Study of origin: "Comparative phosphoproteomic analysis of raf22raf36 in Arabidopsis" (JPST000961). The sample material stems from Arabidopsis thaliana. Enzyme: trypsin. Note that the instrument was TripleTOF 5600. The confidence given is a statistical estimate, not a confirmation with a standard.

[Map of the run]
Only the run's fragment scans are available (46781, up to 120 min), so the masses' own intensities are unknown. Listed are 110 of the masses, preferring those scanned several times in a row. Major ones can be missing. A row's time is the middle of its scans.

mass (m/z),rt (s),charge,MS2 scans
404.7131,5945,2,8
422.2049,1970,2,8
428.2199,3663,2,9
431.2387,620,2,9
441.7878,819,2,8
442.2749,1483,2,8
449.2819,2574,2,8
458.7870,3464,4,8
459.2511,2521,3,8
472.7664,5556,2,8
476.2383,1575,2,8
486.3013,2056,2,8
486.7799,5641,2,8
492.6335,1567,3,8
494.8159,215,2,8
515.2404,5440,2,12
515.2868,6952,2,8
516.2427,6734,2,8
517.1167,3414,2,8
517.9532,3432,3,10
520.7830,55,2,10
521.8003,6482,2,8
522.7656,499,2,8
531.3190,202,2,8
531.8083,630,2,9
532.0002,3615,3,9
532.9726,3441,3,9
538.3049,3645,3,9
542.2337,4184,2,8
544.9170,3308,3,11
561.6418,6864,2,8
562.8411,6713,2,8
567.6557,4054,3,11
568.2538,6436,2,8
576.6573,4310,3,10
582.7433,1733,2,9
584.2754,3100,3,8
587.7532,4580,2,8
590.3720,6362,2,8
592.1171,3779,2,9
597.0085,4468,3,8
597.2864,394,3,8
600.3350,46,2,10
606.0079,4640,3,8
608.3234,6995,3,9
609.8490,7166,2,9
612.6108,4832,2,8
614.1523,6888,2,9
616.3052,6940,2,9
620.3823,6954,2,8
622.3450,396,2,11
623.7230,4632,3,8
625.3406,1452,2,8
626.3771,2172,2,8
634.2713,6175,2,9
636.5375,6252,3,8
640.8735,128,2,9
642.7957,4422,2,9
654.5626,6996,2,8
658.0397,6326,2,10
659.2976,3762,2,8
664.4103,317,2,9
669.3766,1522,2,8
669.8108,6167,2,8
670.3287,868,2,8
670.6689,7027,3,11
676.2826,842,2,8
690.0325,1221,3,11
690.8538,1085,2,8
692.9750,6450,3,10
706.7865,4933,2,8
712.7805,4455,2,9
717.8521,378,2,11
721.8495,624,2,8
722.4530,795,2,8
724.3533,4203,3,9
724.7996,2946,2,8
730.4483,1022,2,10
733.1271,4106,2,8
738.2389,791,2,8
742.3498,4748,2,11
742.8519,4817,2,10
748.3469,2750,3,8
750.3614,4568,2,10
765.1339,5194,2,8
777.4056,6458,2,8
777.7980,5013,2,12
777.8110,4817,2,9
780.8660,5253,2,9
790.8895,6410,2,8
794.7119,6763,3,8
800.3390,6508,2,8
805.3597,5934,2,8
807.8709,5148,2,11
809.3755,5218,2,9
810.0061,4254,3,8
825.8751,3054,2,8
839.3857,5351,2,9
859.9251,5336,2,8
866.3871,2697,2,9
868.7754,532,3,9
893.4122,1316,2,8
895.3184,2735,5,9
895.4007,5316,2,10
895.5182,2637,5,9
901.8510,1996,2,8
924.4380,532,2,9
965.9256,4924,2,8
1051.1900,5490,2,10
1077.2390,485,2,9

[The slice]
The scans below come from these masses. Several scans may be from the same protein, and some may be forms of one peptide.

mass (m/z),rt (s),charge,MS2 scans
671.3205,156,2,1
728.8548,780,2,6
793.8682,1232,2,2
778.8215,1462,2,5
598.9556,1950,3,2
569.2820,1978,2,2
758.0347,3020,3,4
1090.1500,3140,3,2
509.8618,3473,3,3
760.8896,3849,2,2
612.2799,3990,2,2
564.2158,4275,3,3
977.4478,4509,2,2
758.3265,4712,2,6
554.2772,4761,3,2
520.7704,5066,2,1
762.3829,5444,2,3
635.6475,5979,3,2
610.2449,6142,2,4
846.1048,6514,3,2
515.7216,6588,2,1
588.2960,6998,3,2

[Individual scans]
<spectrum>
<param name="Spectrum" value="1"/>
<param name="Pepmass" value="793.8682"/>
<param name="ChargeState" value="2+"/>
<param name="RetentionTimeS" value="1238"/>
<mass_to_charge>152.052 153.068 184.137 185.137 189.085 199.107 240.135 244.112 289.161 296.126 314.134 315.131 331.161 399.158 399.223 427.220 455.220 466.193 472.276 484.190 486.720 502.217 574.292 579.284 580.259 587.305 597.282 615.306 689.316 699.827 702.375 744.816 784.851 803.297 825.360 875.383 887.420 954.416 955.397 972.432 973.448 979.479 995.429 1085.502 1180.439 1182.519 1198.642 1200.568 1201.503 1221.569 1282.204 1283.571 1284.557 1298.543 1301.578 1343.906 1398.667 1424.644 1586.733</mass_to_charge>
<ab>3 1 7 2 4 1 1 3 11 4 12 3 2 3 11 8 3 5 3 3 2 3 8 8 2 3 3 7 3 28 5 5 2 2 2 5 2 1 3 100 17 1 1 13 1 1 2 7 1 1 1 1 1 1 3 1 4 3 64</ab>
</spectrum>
Annotation:
* 289.161 = y_2 +NR
* 574.292 = y_5 +VAD
* 689.316 = y_6 +D
* 875.383 = y_8 +GE
* 972.432 = y_9 +P
* 486.720 = y_9(2+)
* 1085.502 = y_10 +L
* 1200.568 = y_11 +D
* 1301.578 = y_12 +T
* 1398.667 = y_13 +P
* 699.827 = y_13(2+)
* 189.085 = b_2 +ST
* 502.217 = b_5 +PTD
* 615.306 = b_6 +L
* 954.416 = y_9-18
* 955.397 = y_9-17
* 1182.519 = y_11-18
* 1283.571 = y_12-18
* 1284.557 = y_12-17
* 597.282 = b_6-18
* 995.429 = b_10-18
* 587.305 = a_6
* 784.851 = prec-18(2+)
* 1586.733 = prec
* 199.107 = int(TP)
* 314.134 = int(PTD)
* 427.220 = int(PTDL)
Interpretation: STPTDLPGEDVADNR [99%]
Source protein: NADP-dependent malic enzyme 2 (NADP-ME2, Q9LYG3)

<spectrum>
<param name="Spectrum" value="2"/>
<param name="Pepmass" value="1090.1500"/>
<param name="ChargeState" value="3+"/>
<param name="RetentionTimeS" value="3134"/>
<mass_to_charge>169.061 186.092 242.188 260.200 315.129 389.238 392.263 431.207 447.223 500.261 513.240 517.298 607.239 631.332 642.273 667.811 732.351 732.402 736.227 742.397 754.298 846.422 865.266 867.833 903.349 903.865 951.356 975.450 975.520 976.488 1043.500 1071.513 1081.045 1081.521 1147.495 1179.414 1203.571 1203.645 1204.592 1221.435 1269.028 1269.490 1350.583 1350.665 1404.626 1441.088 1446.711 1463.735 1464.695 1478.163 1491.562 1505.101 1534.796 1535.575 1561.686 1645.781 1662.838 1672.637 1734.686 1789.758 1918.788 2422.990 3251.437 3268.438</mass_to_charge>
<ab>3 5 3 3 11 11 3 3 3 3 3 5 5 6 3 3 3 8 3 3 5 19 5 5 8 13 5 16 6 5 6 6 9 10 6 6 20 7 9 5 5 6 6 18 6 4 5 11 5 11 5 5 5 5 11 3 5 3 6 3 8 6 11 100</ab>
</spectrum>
Annotation:
* 260.200 = y_2 +LK
* 389.238 = y_3 +E
* 517.298 = y_4 +Q
* 631.332 = y_5 +N
* 732.402 = y_6 +T
* 846.422 = y_7 +N
* 1203.571 = y_10 +DLE
* 1350.665 = y_11 +F
* 1463.735 = y_12 +L
* 1534.796 = y_13 +A
* 1662.838 = y_14 +Q
* 315.129 = b_3 +NAE
* 513.240 = b_5 +PT
* 642.273 = b_6 +E
* 1179.414 = b_8 +C(gsh)E
* 1535.575 = b_11 +EQV
* 1734.686 = b_13 +AQ
* 1918.788 = b_15 +AL
* 2422.990 = b_19
* 242.188 = y_2-18
* 1071.513 = y_9-17
* 1446.711 = y_12-17
* 1645.781 = y_14-17
* 169.061 = b_2-17
* 3268.438 = prec
* 447.223 = int(ALFD)
* 736.227 = int(PTEC(gsh))
Interpretation: NAEPTEC(gsh)EEQVAQALFDLENTNQELK [85%]
Source protein: Small ribosomal subunit protein eS7x (RPS7C, Q8LD03)

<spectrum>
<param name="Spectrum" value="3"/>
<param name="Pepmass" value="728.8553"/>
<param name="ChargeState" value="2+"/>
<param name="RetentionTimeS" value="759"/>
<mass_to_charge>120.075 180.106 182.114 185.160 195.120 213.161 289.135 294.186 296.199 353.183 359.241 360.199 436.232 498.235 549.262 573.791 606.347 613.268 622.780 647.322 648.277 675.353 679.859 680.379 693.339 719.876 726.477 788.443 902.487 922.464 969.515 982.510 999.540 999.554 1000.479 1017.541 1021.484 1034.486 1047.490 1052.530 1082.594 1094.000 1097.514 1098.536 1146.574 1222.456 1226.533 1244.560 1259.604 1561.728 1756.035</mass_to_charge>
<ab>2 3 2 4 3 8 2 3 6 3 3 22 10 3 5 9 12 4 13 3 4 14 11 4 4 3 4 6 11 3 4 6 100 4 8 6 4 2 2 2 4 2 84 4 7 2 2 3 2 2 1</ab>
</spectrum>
Annotation:
* 436.232 = y_3 +FNR
* 606.347 = y_5 +GI
* 1000.479 = y_8 +NLS(ph)
* 1097.514 = y_9 +P
* 549.262 = y_9(2+)
* 1244.560 = y_10 +M(ox)
* 622.780 = y_10(2+)
* 213.161 = b_2 +VL
* 360.199 = b_3 +M(ox)
* 1021.484 = b_9
* 675.353 = y_6-98
* 788.443 = y_7-98
* 902.487 = y_8-98
* 999.540 = y_9-98
* 1146.574 = y_10-98
* 1226.533 = y_10-18
* 573.791 = y_10-98(2+)
* 296.199 = b_3-64
* 679.859 = prec-98(2+)
Interpretation: VLM(ox)PNLS(ph)GIFNR [99%]
Source protein: WEB family protein At5g55860 (At5g55860, Q9LVQ4)

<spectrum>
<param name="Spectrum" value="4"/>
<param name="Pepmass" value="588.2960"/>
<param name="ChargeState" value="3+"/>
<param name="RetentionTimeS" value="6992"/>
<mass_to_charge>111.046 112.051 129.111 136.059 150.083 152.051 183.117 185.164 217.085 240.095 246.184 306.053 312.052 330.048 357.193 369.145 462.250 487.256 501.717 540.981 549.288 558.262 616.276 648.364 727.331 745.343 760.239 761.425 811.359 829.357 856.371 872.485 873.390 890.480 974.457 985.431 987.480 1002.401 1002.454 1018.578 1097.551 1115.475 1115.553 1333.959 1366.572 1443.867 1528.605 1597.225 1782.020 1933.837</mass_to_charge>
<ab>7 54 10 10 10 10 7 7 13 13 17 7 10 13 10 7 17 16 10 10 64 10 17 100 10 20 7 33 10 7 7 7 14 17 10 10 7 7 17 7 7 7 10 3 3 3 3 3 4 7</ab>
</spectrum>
Annotation:
* 246.184 = y_2 +VK
* 462.250 = y_4 +SE
* 549.288 = y_5 +S
* 648.364 = y_6 +V
* 890.480 = y_8 +EI
* 487.256 = b_4
* 745.343 = b_6 +EE
* 873.390 = b_7 +Q
* 1002.454 = b_8 +E
* 501.717 = b_8(2+)
* 558.262 = b_9(2+) +I
* 872.485 = y_8-18
* 727.331 = b_6-18
* 856.371 = b_7-17
* 985.431 = b_8-17
Interpretation: KKDDEEQEIVSSEVK [99%]
Source protein: Similarity to heat shock protein (Q9FND5)

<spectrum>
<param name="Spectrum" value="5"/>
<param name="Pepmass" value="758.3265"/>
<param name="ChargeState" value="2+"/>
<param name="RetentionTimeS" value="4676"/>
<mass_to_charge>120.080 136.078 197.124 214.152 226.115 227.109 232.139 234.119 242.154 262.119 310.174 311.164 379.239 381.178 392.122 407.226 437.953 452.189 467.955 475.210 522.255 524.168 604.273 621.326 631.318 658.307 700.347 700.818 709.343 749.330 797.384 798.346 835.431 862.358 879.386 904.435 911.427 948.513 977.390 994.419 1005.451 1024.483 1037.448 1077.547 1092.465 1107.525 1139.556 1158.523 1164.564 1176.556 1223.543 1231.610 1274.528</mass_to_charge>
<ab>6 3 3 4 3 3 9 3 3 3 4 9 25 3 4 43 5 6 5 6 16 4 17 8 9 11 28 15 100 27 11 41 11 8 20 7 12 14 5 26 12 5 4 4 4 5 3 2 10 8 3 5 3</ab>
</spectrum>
Annotation:
* 310.174 = y_2 +YK
* 407.226 = y_3 +P
* 522.255 = y_4 +D
* 621.326 = y_5 +V
* 835.431 = y_7 +DV
* 948.513 = y_8 +L
* 1077.547 = y_9 +E
* 1164.564 = y_10 +S
* 631.318 = y_11(2+) +P
* 994.419 = b_9
* 709.343 = prec-98(2+)
* 749.330 = prec-18(2+)
* 136.078 = immonium Y
Interpretation: SS(ph)PSELDVVDPYK [55%]; alternatively S(ph)SPSELDVVDPYK [35%]
The doubt is over which residue is modified.
Source protein: Protein NRT1/ PTR FAMILY 2.13 (NPF2.13, Q8RX77)

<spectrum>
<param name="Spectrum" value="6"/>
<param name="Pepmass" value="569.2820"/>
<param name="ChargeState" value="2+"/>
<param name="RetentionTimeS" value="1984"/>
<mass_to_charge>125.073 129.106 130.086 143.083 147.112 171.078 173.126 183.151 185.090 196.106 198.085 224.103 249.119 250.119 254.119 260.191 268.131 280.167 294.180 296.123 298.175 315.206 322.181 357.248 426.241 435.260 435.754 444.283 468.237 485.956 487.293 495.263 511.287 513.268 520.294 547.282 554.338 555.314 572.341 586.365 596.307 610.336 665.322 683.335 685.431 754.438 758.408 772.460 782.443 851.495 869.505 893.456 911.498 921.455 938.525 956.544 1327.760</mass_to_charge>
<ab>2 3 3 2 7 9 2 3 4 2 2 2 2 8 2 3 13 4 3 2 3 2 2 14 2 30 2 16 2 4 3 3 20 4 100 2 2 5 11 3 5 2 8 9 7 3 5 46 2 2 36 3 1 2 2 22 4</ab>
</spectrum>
Annotation:
* 147.112 = y_1 +K
* 357.248 = y_3 +PL
* 444.283 = y_4 +S
* 572.341 = y_5 +Q
* 685.431 = y_6 +L
* 772.460 = y_7 +S
* 869.505 = y_8 +P
* 435.260 = y_8(2+)
* 956.544 = y_9 +S
* 130.086 = y_1-17
* 554.338 = y_5-18
* 555.314 = y_5-17
* 754.438 = y_7-18
* 851.495 = y_8-18
* 938.525 = y_9-18
* 171.078 = b_2-98
* 268.131 = b_3-98
* 596.307 = b_6-98
* 683.335 = b_7-98
* 520.294 = prec-98(2+)
* 280.167 = int(PSL-18)
* 298.175 = int(PSL)
* 513.268 = int(PSLQS)
Interpretation: T(ph)SPSLQSPLK [55%]; alternatively TS(ph)PSLQSPLK [40%]
The doubt is over which residue is modified.
Source protein: Serine/threonine protein phosphatase 2A regulatory subunit B''alpha (B''ALPHA, Q9XGR4)

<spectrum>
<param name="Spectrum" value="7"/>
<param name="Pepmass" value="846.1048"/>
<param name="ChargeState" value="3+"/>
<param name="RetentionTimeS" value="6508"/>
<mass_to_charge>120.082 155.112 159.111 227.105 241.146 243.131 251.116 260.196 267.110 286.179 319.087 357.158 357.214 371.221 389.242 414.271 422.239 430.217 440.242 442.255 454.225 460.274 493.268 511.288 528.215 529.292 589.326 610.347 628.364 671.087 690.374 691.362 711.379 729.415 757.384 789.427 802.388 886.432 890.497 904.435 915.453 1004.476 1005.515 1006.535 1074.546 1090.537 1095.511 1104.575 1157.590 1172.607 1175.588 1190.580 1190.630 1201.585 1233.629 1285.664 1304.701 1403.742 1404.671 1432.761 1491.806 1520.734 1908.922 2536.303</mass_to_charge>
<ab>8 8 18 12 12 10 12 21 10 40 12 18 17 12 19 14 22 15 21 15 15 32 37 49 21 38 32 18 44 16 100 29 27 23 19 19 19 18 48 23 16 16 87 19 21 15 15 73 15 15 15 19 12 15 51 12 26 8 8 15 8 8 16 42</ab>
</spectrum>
Annotation:
* 260.196 = y_2 +LK
* 389.242 = y_3 +E
* 460.274 = y_4 +A
* 589.326 = y_5 +E
* 690.374 = y_6 +T
* 789.427 = y_7 +V
* 890.497 = y_8 +T
* 1005.515 = y_9 +D
* 1104.575 = y_10 +V
* 1233.629 = y_11 +E
* 1403.742 = y_13 +GI
* 904.435 = y_17(2+)
* 1908.922 = y_18 +T
* 1090.537 = y_21(2+) +TAV
* 1175.588 = y_23(2+) +VA
* 286.179 = b_3 +SVV
* 357.214 = b_4 +A
* 529.292 = b_6 +TA
* 628.364 = b_7 +V
* 729.415 = b_8 +T
* 1190.580 = b_13
* 371.221 = y_3-18
* 440.242 = b_5-18
* 511.288 = b_6-18
* 610.347 = b_7-18
* 1285.664 = b_14-18
* 159.111 = a_2
* 243.131 = int(IE)
Interpretation: SVVATAVTTDTSGIEVDTVTEAELK [99%]
Source protein: Plastidial pyruvate kinase 1, chloroplastic (PKP1, Q9LIK0)

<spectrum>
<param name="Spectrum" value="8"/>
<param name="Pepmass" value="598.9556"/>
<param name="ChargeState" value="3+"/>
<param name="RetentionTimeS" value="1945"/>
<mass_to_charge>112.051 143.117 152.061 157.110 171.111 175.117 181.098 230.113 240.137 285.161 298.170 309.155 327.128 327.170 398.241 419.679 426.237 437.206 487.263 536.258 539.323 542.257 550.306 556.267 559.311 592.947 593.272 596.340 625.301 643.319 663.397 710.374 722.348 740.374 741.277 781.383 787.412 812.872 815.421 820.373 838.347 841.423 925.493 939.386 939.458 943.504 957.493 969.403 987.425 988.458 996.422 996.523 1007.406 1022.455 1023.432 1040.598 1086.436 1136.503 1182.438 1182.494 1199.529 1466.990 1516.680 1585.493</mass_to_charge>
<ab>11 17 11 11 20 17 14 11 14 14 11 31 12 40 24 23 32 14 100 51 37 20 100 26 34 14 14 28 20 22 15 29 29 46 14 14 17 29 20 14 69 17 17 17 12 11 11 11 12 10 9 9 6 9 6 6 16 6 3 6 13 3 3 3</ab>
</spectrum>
Annotation:
* 175.117 = y_1 +R
* 487.263 = y_4 +PQS
* 838.347 = y_7 +PSS(ph)
* 419.679 = y_7(2+)
* 939.386 = y_8 +T
* 1086.436 = y_9 +M(ox)
* 1199.529 = y_10 +L
* 812.872 = y_14(2+)
* 171.111 = b_2 +VA
* 596.340 = b_6
* 957.493 = b_9 +LM(ox)T
* 157.110 = y_1-18
* 643.319 = y_6-98
* 740.374 = y_7-98
* 841.423 = y_8-98
* 988.458 = y_9-98
* 1182.494 = y_10-17
* 1516.680 = b_14-17
* 143.117 = a_2
* 592.947 = prec-18(3+)
* 593.272 = prec-17(3+)
* 426.237 = int(PTQV)
* 539.323 = int(PTQVL)
Interpretation: VAPTQVLM(ox)TPSS(ph)PQSR [85%]; alternatively VAPTQVLM(ox)TPS(ph)SPQSR [15%]
The doubt is over which residue is modified.
Source protein: AT-hook motif nuclear-localized protein 10 (AHL10, O22812)

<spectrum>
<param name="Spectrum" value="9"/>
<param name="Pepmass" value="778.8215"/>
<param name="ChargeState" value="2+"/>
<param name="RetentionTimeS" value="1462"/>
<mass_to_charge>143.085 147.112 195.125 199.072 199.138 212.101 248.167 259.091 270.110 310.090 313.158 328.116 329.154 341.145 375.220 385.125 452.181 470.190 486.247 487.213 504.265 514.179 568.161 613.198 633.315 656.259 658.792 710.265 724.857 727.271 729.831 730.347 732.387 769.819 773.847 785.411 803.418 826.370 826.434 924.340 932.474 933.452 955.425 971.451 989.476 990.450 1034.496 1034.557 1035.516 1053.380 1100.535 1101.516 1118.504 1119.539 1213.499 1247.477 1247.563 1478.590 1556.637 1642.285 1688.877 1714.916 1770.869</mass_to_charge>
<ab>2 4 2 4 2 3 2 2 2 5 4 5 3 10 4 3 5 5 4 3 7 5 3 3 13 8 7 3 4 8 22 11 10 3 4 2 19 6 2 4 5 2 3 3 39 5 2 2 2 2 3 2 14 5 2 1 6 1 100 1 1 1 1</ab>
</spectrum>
Annotation:
* 147.112 = y_1 +K
* 375.220 = y_3 +EV
* 504.265 = y_4 +E
* 633.315 = y_5 +E
* 732.387 = y_6 +V
* 803.418 = y_7 +A
* 932.474 = y_8 +E
* 989.476 = y_9 +G
* 1118.504 = y_10 +E
* 1247.563 = y_11 +E
* 568.161 = b_5
* 924.340 = b_9
* 1053.380 = b_10 +E
* 486.247 = y_4-18
* 785.411 = y_7-18
* 971.451 = y_9-18
* 1101.516 = y_10-17
* 658.792 = y_12-98(2+)
* 212.101 = b_3-98
* 341.145 = b_4-98
* 470.190 = b_5-98
* 656.259 = b_7-98
* 826.370 = b_9-98
* 1213.499 = b_12-98
* 729.831 = prec-98(2+)
* 769.819 = prec-18(2+)
* 1556.637 = prec
* 259.091 = int(EE)
Interpretation: AAS(ph)EEGEAVEEEVK [99%]
Source protein: Low-temperature-induced 78 kDa protein (RD29A, Q06738)

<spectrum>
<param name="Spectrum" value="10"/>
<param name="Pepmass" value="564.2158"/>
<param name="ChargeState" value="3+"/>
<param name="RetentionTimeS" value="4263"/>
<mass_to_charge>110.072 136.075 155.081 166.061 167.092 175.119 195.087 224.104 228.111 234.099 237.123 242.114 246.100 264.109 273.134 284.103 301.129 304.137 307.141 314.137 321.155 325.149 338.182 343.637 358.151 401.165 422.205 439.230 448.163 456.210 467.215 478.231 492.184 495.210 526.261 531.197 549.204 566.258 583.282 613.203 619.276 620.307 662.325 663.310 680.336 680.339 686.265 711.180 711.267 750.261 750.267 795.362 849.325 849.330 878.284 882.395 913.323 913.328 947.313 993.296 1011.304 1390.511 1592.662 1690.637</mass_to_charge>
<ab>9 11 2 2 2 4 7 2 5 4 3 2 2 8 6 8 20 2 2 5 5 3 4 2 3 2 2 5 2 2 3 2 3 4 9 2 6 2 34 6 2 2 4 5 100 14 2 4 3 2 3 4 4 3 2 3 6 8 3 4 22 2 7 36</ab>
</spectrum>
Annotation:
* 175.119 = y_1 +R
* 338.182 = y_2 +Y
* 439.230 = y_3 +T
* 526.261 = y_4 +S
* 583.282 = y_5 +G
* 680.336 = y_6 +P
* 795.362 = y_7 +D
* 882.395 = y_8 +S
* 1390.511 = y_12
* 301.129 = b_2 +YH
* 358.151 = b_3 +G
* 495.210 = b_4 +H
* 1011.304 = b_8
* 321.155 = y_2-17
* 422.205 = y_3-17
* 566.258 = y_5-17
* 662.325 = y_6-18
* 663.310 = y_6-17
* 711.267 = b_6-98
* 913.328 = b_8-98
* 993.296 = b_8-18
* 273.134 = a_2
* 467.215 = a_4
* 1690.637 = prec
* 155.081 = int(PG)
* 167.092 = int(HG-28)
* 195.087 = int(HG)
* 224.104 = int(PGS-18)
* 242.114 = int(PGS)
* 110.072 = immonium H
* 136.075 = immonium Y
Interpretation: YHGHS(ph)M(ox)SDPGSTYR [99%]
Source protein: Pyruvate dehydrogenase E1 component subunit alpha-1, mitochondrial (E1 ALPHA, P52901) (or a close relative)

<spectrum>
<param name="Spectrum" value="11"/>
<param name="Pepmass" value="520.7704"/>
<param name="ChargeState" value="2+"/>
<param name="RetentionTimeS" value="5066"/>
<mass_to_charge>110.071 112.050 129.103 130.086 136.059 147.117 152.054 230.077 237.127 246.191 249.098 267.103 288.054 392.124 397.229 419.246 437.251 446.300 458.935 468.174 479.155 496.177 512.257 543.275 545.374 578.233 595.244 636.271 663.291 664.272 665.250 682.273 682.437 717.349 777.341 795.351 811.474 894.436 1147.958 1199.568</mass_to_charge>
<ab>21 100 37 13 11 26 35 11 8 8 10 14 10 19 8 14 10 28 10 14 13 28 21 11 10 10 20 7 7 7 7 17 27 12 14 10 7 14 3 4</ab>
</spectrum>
Annotation:
* 446.300 = y_4
* 545.374 = y_5 +V
* 682.437 = y_6 +H
* 811.474 = y_7 +E
* 230.077 = b_2 +ND
* 496.177 = b_4 +EH
* 595.244 = b_5 +V
* 682.273 = b_6 +S
* 795.351 = b_7 +L
* 894.436 = b_8 +V
* 129.103 = y_1-18
* 130.086 = y_1-17
* 397.229 = y_7-18(2+)
* 479.155 = b_4-17
* 664.272 = b_6-18
* 665.250 = b_6-17
* 777.341 = b_7-18
* 512.257 = prec-17(2+)
* 437.251 = int(HVSL)
* 110.071 = immonium H
Interpretation: NDEHVSLVK [99%]
Source protein: 14-3-3-like protein G-BOX factor 14 lambda (GRF6, P48349)

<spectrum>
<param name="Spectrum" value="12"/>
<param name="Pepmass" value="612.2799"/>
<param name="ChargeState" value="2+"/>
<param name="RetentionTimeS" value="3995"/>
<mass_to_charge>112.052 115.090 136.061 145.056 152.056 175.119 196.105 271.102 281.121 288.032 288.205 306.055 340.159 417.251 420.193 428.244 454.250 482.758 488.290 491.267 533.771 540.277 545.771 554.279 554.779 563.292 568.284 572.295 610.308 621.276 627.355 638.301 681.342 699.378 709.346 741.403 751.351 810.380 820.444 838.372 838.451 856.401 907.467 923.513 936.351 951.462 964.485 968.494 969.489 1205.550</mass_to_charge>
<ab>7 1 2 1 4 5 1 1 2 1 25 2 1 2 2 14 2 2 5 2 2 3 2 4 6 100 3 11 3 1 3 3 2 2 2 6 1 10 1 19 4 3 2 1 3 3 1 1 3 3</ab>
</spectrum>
Annotation:
* 175.119 = y_1 +R
* 288.205 = y_2 +L
* 417.251 = y_3 +E
* 488.290 = y_4 +A
* 428.244 = y_7(2+) +PNR
* 936.351 = b_9
* 627.355 = y_5-17
* 741.403 = y_6-17
* 838.451 = y_7-17
* 491.267 = y_9-98(2+)
* 271.102 = b_4-98
* 638.301 = b_7-98
* 709.346 = b_8-98
* 838.372 = b_9-98
* 951.462 = b_10-98
* 563.292 = prec-98(2+)
* 568.284 = int(PNRAE)
Interpretation: SGGS(ph)PNRAELR [99%]
Source protein: BSD domain-containing protein (At1g03350, A0A178W020)

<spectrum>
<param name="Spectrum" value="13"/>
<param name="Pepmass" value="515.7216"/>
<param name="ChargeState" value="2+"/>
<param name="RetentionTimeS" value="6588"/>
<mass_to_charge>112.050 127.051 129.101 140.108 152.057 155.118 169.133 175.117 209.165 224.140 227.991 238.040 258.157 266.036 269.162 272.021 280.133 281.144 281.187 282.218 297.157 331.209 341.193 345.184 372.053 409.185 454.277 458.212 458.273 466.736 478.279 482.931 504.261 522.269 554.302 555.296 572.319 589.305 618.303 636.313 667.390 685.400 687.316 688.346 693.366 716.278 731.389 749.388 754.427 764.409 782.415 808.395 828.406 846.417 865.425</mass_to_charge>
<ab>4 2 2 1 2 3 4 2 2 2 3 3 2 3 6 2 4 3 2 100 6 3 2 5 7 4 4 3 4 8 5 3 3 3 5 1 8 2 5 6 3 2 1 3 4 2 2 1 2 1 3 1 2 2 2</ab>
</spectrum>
Annotation:
* 175.117 = y_1 +R
* 409.185 = y_3 +SM(ox)
* 522.269 = y_4 +I
* 636.313 = y_5 +N
* 749.388 = y_6 +L
* 258.157 = y_2-64
* 458.273 = y_4-64
* 504.261 = y_4-18
* 618.303 = y_5-18
* 685.400 = y_6-64
* 731.389 = y_6-18
* 297.157 = b_3-98
* 466.736 = prec-98(2+)
Interpretation: NS(ph)LNISM(ox)R [90%]
Source protein: Calcium-dependent protein kinase 5 (CPK5, Q38871) (or a close relative)

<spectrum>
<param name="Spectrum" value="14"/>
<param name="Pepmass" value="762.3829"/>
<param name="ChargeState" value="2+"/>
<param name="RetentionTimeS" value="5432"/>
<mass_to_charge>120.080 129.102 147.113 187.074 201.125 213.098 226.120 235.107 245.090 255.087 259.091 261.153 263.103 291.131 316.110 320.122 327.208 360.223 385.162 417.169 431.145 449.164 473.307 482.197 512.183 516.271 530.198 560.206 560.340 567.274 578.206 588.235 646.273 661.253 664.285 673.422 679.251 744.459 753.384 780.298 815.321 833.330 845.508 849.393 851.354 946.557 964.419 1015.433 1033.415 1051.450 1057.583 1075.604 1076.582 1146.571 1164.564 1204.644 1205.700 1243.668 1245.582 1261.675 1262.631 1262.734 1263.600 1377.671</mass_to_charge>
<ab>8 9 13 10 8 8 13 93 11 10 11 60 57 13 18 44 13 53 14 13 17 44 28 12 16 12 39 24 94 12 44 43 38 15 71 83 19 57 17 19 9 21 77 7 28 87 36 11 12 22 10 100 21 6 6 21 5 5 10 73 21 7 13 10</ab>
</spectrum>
Annotation:
* 147.113 = y_1 +K
* 261.153 = y_2 +N
* 360.223 = y_3 +V
* 473.307 = y_4 +I
* 560.340 = y_5 +S
* 673.422 = y_6 +L
* 744.459 = y_7 +A
* 845.508 = y_8 +T
* 946.557 = y_9 +T
* 1075.604 = y_10 +E
* 1204.644 = y_11 +E
* 1261.675 = y_12 +G
* 263.103 = b_2 +DF
* 320.122 = b_3 +G
* 449.164 = b_4 +E
* 578.206 = b_5 +E
* 679.251 = b_6 +T
* 780.298 = b_7 +T
* 851.354 = b_8 +A
* 964.419 = b_9 +L
* 1051.450 = b_10 +S
* 1164.564 = b_11 +I
* 1263.600 = b_12 +V
* 1377.671 = b_13 +N
* 129.102 = y_1-18
* 1057.583 = y_10-18
* 1243.668 = y_12-18
* 245.090 = b_2-18
* 560.206 = b_5-18
* 661.253 = b_6-18
* 833.330 = b_8-18
* 1245.582 = b_12-18
* 235.107 = a_2
* 753.384 = prec-18(2+)
* 259.091 = int(EE)
* 316.110 = int(GEE)
* 120.080 = immonium F
Interpretation: DFGEETTALSIVNK [99%]
Source protein: Small ribosomal subunit protein eS12z (RPS12A, Q9S9P1)

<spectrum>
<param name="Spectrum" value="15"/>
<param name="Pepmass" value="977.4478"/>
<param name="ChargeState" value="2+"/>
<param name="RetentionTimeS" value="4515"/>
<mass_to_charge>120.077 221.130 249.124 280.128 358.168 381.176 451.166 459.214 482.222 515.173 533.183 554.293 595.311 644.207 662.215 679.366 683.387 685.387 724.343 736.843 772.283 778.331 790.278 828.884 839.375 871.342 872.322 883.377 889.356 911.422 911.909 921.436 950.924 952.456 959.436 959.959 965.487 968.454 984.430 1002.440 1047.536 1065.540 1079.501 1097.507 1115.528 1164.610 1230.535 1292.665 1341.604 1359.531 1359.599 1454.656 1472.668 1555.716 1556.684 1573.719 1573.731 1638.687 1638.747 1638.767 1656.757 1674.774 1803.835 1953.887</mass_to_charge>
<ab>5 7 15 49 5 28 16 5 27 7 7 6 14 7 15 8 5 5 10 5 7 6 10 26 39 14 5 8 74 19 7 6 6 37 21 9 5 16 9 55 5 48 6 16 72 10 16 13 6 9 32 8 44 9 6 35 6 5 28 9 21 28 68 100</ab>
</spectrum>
Annotation:
* 280.128 = y_2 +FN
* 381.176 = y_3 +T
* 482.222 = y_4 +T
* 595.311 = y_5 +L
* 724.343 = y_6 +E
* 839.375 = y_7 +D
* 952.456 = y_8 +L
* 1065.540 = y_9 +L
* 1164.610 = y_10 +V
* 1292.665 = y_11 +Q
* 533.183 = b_6
* 662.215 = b_7 +E
* 790.278 = b_8 +Q
* 889.356 = b_9 +V
* 1002.440 = b_10 +L
* 1115.528 = b_11 +L
* 1230.535 = b_12 +D
* 1359.599 = b_13 +E
* 1472.668 = b_14 +L
* 1573.719 = b_15 +T
* 1674.774 = b_16 +T
* 1047.536 = y_9-18
* 515.173 = b_6-18
* 644.207 = b_7-18
* 772.283 = b_8-18
* 871.342 = b_9-18
* 872.322 = b_9-17
* 984.430 = b_10-18
* 1097.507 = b_11-18
* 1454.656 = b_14-18
* 1555.716 = b_15-18
* 1556.684 = b_15-17
* 1656.757 = b_16-18
* 1803.835 = b_17-18
* 968.454 = prec-18(2+)
* 1953.887 = prec
* 221.130 = int(TF-28)
* 249.124 = int(TF)
Interpretation: DSGDGTEQVLLDELTTFN [99%]
Source protein: Glutathione S-transferase DHAR3, chloroplastic (DHAR3, Q8LE52)

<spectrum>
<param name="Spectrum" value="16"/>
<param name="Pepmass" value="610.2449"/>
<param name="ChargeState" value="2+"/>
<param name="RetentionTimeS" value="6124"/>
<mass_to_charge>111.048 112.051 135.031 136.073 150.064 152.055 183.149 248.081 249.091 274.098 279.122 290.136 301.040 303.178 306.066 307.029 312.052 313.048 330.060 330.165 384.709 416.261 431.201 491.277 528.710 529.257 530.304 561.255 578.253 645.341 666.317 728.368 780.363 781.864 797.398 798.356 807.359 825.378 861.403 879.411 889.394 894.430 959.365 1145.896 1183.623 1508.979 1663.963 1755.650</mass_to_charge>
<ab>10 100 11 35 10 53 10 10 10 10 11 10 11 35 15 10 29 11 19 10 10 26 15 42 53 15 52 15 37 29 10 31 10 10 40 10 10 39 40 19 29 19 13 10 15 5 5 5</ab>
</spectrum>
Annotation:
* 303.178 = y_2 +QR
* 416.261 = y_3 +I
* 530.304 = y_4 +N
* 959.365 = y_7 +S(ph)M(ox)D
* 528.710 = y_8(2+) +P
* 728.368 = y_6-64
* 431.201 = y_7-98(2+)
* 561.255 = prec-98(2+)
* 136.073 = immonium Y
Interpretation: YPS(ph)M(ox)DNIQR [99%]
Source protein: Protein transport protein SEC16B homolog (SEC16B, Q9FGK8)

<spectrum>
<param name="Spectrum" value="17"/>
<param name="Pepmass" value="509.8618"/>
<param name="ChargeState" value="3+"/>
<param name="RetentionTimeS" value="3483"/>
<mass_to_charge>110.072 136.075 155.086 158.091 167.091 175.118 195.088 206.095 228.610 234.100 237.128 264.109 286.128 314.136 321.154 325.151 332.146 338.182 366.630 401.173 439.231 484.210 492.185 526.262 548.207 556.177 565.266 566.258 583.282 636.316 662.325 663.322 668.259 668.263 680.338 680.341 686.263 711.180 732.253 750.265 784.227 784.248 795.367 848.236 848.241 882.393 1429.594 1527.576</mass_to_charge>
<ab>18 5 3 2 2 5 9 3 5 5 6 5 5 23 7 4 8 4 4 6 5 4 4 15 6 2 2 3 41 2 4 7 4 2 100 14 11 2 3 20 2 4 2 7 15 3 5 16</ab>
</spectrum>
Compared with scan 10, this peptide measures about 163.06 Da lighter. The peaks in common include scan 10's y_1, y_2, y_3, y_4, y_5, y_6, y_7 and y_8. Moved by the same mass: scan 10's b_3 to 195.088 (b_2 here), b_4 to 332.146 (b_3 here), b_8 to 848.241 (b_7 here).
Annotation:
* 175.118 = y_1 +R
* 338.182 = y_2 +Y
* 439.231 = y_3 +T
* 526.262 = y_4 +S
* 583.282 = y_5 +G
* 680.338 = y_6 +P
* 795.367 = y_7 +D
* 882.393 = y_8 +S
* 195.088 = b_2 +HG
* 332.146 = b_3 +H
* 848.241 = b_7
* 158.091 = y_1-17
* 321.154 = y_2-17
* 565.266 = y_5-18
* 566.258 = y_5-17
* 662.325 = y_6-18
* 314.136 = b_3-18
* 401.173 = b_4-98
* 548.207 = b_5-98
* 750.265 = b_7-98
* 167.091 = a_2
* 1527.576 = prec
* 110.072 = immonium H
* 136.075 = immonium Y
Interpretation: HGHS(ph)M(ox)SDPGSTYR [95%]
Source protein: Pyruvate dehydrogenase E1 component subunit alpha-1, mitochondrial (E1 ALPHA, P52901) (or a close relative)

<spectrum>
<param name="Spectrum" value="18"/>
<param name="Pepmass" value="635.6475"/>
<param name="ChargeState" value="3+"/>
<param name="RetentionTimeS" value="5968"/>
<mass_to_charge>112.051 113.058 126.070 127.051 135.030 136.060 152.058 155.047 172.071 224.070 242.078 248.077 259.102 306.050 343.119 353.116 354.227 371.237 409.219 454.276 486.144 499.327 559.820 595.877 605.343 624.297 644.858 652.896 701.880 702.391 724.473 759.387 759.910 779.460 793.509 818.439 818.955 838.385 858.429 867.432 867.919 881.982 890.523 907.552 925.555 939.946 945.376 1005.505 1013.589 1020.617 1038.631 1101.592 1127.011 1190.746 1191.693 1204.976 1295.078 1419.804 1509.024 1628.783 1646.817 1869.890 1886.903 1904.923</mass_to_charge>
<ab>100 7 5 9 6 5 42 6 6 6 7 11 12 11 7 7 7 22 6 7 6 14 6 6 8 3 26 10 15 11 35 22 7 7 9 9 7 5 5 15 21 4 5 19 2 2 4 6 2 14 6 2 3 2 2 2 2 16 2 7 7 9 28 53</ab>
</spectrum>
Annotation:
* 499.327 = y_4
* 724.473 = y_6 +PK
* 1005.505 = y_8 +NS(ph)
* 644.858 = y_11(2+) +GLI
* 701.880 = y_12(2+) +N
* 759.387 = y_13(2+) +D
* 1646.817 = y_14 +E
* 867.432 = y_15(2+) +S
* 172.071 = b_2 +GN
* 259.102 = b_3 +S
* 354.227 = y_6-17(2+)
* 793.509 = y_7-98
* 907.552 = y_8-98
* 454.276 = y_8-98(2+)
* 1020.617 = y_9-98
* 1101.592 = y_9-17
* 1190.746 = y_11-98
* 595.877 = y_11-98(2+)
* 652.896 = y_12-98(2+)
* 1419.804 = y_13-98
* 1628.783 = y_14-18
* 818.439 = y_15-98(2+)
* 858.429 = y_15-18(2+)
* 155.047 = b_2-17
* 242.078 = b_3-17
* 486.144 = b_5-17
Interpretation: GNSEDNGLINS(ph)PKPVRK [99%]
Source protein: Protein PLASTID MOVEMENT IMPAIRED 2 (PMI2, Q9C9N6)

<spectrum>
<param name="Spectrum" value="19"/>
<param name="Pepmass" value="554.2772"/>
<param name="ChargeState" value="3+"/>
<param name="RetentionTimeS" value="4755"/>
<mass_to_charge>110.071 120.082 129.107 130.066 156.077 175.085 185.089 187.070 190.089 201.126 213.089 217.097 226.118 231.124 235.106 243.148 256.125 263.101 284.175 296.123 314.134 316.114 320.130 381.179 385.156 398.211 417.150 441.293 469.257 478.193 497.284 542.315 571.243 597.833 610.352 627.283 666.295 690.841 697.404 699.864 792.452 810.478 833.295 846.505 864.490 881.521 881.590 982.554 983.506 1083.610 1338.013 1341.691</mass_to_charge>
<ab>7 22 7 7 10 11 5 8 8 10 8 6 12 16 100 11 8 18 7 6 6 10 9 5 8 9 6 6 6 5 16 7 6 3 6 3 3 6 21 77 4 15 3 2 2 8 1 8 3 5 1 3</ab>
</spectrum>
Relative to scan 14, the neutral mass is about 137.06 Da heavier. Shared peaks include that scan's b_2 and b_3. Shifted by that mass: that scan's y_1 to 284.175 (y_2 here), y_2 to 398.211 (y_3 here), y_3 to 497.284 (y_4 here), y_5 to 697.404 (y_6 here), y_6 to 810.478 (y_7 here).
Annotation:
* 156.077 = y_1 +H
* 284.175 = y_2 +K
* 398.211 = y_3 +N
* 497.284 = y_4 +V
* 697.404 = y_6 +SI
* 810.478 = y_7 +L
* 881.521 = y_8 +A
* 982.554 = y_9 +T
* 1083.610 = y_10 +T
* 542.315 = y_10(2+)
* 1341.691 = y_12 +EE
* 699.864 = y_13(2+) +G
* 263.101 = b_2 +DF
* 320.130 = b_3 +G
* 864.490 = y_8-17
* 597.833 = y_11-18(2+)
* 235.106 = a_2
* 187.070 = int(GE)
* 316.114 = int(GEE)
* 110.071 = immonium H
* 120.082 = immonium F
Interpretation: DFGEETTALSIVNKH [99%]
Source protein: Small ribosomal subunit protein eS12z (RPS12A, Q9S9P1)

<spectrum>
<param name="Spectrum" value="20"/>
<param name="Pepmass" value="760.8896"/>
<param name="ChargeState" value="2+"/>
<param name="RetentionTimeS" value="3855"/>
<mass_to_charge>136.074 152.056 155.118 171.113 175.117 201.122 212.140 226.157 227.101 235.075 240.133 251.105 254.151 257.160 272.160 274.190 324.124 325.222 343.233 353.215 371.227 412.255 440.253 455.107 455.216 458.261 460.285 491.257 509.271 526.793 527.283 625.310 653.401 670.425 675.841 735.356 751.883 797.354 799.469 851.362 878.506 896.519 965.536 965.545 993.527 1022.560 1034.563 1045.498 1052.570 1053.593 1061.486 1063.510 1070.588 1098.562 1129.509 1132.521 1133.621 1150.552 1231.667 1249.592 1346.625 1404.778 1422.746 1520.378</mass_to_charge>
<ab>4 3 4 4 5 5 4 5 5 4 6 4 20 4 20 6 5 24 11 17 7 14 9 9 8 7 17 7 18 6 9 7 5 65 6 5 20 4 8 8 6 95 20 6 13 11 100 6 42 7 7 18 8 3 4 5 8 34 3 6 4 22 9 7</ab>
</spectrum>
Annotation:
* 175.117 = y_1 +R
* 274.190 = y_2 +V
* 460.285 = y_4 +SV
* 670.425 = y_6 +PI
* 799.469 = y_7 +E
* 896.519 = y_8 +P
* 1063.510 = y_9 +S(ph)
* 1150.552 = y_10 +S
* 625.310 = y_11(2+) +V
* 675.841 = y_12(2+) +T
* 171.113 = b_2 +LG
* 272.160 = b_3 +T
* 371.227 = b_4 +V
* 458.261 = b_5 +S
* 851.362 = b_8 +S(ph)PE
* 1061.486 = b_10 +PI
* 257.160 = y_2-17
* 653.401 = y_6-17
* 878.506 = y_8-18
* 965.545 = y_9-98
* 1045.498 = y_9-18
* 1052.570 = y_10-98
* 1132.521 = y_10-18
* 526.793 = y_10-98(2+)
* 254.151 = b_3-18
* 353.215 = b_4-18
* 440.253 = b_5-18
* 527.283 = b_6-98
* 343.233 = a_4
* 751.883 = prec-18(2+)
* 201.122 = int(TV)
* 227.101 = int(PE)
Interpretation: LGTVSS(ph)PEPISVVR [99%]
Source protein: Bidirectional sugar transporter SWEET11 (SWEET11, Q9SMM5)

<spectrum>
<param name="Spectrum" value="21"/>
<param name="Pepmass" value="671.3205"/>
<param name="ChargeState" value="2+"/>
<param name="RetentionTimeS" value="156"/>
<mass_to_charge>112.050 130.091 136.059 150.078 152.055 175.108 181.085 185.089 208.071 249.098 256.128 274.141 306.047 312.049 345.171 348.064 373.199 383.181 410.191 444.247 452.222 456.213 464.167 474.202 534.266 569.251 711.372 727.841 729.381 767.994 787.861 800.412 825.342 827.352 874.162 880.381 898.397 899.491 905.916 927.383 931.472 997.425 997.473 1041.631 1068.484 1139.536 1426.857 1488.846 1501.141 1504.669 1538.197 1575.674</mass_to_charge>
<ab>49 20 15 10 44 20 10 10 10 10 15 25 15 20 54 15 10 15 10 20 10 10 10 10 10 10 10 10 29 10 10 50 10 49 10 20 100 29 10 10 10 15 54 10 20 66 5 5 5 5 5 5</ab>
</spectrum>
Annotation:
* 827.352 = y_7
* 898.397 = y_8 +A
* 997.473 = y_9 +V
* 1068.484 = y_10 +A
* 1139.536 = y_11 +A
* 274.141 = b_3 +TTA
* 345.171 = b_4 +A
* 444.247 = b_5 +V
* 931.472 = b_10
* 729.381 = y_7-98
* 800.412 = y_8-98
* 880.381 = y_8-18
* 899.491 = y_9-98
* 185.089 = b_2-18
* 256.128 = b_3-18
* 175.108 = a_2
Interpretation: TTAAVASTLDS(ph)PK [98%]
Source protein: Mitogen-activated protein kinase 15 (MPK15, Q9C9U4)

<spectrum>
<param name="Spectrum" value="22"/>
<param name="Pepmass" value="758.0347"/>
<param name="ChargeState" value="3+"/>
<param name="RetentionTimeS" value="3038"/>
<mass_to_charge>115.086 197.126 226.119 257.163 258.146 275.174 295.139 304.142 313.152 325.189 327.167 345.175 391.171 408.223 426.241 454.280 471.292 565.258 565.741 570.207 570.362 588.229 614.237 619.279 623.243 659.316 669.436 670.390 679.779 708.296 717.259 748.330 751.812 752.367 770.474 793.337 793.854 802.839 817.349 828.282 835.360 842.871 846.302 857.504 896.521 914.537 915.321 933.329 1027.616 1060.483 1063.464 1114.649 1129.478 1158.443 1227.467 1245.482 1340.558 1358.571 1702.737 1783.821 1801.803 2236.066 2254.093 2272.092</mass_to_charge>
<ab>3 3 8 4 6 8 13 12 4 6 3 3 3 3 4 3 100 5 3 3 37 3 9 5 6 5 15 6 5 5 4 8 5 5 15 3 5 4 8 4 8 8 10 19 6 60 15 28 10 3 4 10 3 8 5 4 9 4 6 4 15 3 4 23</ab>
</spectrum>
Annotation:
* 275.174 = y_2 +QK
* 471.292 = y_4 +PV
* 570.362 = y_5 +V
* 669.436 = y_6 +V
* 770.474 = y_7 +T
* 857.504 = y_8 +S
* 914.537 = y_9 +G
* 1027.616 = y_10 +L
* 1114.649 = y_11 +S
* 670.390 = y_13(2+) +PQ
* 588.229 = b_5
* 717.259 = b_6 +E
* 846.302 = b_7 +E
* 933.329 = b_8 +S
* 1158.443 = b_10 +PQ
* 1245.482 = b_11 +S
* 623.243 = b_11(2+)
* 1358.571 = b_12 +L
* 679.779 = b_12(2+)
* 708.296 = b_13(2+) +G
* 751.812 = b_14(2+) +S
* 1702.737 = b_16 +TV
* 1801.803 = b_17 +V
* 257.163 = y_2-18
* 258.146 = y_2-17
* 896.521 = y_9-18
* 304.142 = b_3-98
* 391.171 = b_4-98
* 570.207 = b_5-18
* 619.279 = b_6-98
* 748.330 = b_7-98
* 828.282 = b_7-18
* 835.360 = b_8-98
* 915.321 = b_8-18
* 1060.483 = b_10-98
* 1227.467 = b_11-18
* 614.237 = b_11-18(2+)
* 1340.558 = b_12-18
* 659.316 = b_13-98(2+)
* 793.337 = b_15-18(2+)
* 842.871 = b_16-18(2+)
* 1783.821 = b_17-18
* 752.367 = prec-17(3+)
* 2272.092 = prec
* 226.119 = int(PQ)
* 295.139 = int(SPQ-18)
* 313.152 = int(SPQ)
* 325.189 = int(PVQ)
* 345.175 = int(SLGS)
Interpretation: S(ph)PHSVEESPQSLGSTVVPVQK [80%]; alternatively SPHS(ph)VEESPQSLGSTVVPVQK [15%]
The doubt is over which residue is modified.
Source protein: Low-temperature-induced 78 kDa protein (RD29A, Q06738)

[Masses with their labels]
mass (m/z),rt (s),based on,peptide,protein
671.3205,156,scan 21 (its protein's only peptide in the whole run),TTAAVASTLDS(ph)PK,MPK15 (rests on one peptide)
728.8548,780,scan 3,VLM(ox)PNLS(ph)GIFNR,At5g55860
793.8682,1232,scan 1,STPTDLPGEDVADNR,NADP-ME2
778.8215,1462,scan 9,AAS(ph)EEGEAVEEEVK,RD29A
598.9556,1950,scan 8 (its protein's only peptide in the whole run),VAPTQVLM(ox)TPSS(ph)PQSR (site uncertain),AHL10 (rests on one peptide)
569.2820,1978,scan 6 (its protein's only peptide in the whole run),T(ph)SPSLQSPLK (site uncertain),B''ALPHA (rests on one peptide)
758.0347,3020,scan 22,S(ph)PHSVEESPQSLGSTVVPVQK (site uncertain),RD29A
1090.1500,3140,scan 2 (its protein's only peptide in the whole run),NAEPTEC(gsh)EEQVAQALFDLENTNQELK,RPS7C (rests on one peptide)
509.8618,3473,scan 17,HGHS(ph)M(ox)SDPGSTYR,E1 ALPHA (or a close relative)
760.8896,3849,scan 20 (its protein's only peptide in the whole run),LGTVSS(ph)PEPISVVR,SWEET11 (rests on one peptide)
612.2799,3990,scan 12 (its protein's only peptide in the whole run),SGGS(ph)PNRAELR,BSD domain-containing protein (A0A178W020) (rests on one peptide)
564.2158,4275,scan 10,YHGHS(ph)M(ox)SDPGSTYR,E1 ALPHA (or a close relative)
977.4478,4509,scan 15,DSGDGTEQVLLDELTTFN,DHAR3
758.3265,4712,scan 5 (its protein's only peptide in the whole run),SS(ph)PSELDVVDPYK (site uncertain),NPF2.13 (rests on one peptide)
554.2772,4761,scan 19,DFGEETTALSIVNKH,RPS12A
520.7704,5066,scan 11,NDEHVSLVK,GRF6
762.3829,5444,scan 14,DFGEETTALSIVNK,RPS12A
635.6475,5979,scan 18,GNSEDNGLINS(ph)PKPVRK,PMI2
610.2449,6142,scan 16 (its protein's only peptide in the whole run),YPS(ph)M(ox)DNIQR,SEC16B (rests on one peptide)
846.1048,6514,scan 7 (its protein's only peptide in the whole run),SVVATAVTTDTSGIEVDTVTEAELK,PKP1 (rests on one peptide)
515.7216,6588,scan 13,NS(ph)LNISM(ox)R,CPK5 (or a close relative)
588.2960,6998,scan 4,KKDDEEQEIVSSEVK,Similarity to heat shock protein (Q9FND5)

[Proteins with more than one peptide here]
- Scans 9 and 22: 2 peptides of Low-temperature-induced 78 kDa protein (RD29A, Q06738). These scans cover residues 624-637 and 688-708 of its 710 residues.
- Scans 10 and 17: 2 peptides of Pyruvate dehydrogenase E1 component subunit alpha-1, mitochondrial (E1 ALPHA, P52901). These scans cover residues 288-301 of its 389 residues. Each could also come from a close relative.
- Scans 14 and 19: 2 peptides of Small ribosomal subunit protein eS12z (RPS12A, Q9S9P1). These scans cover residues 126-140 of its 144 residues.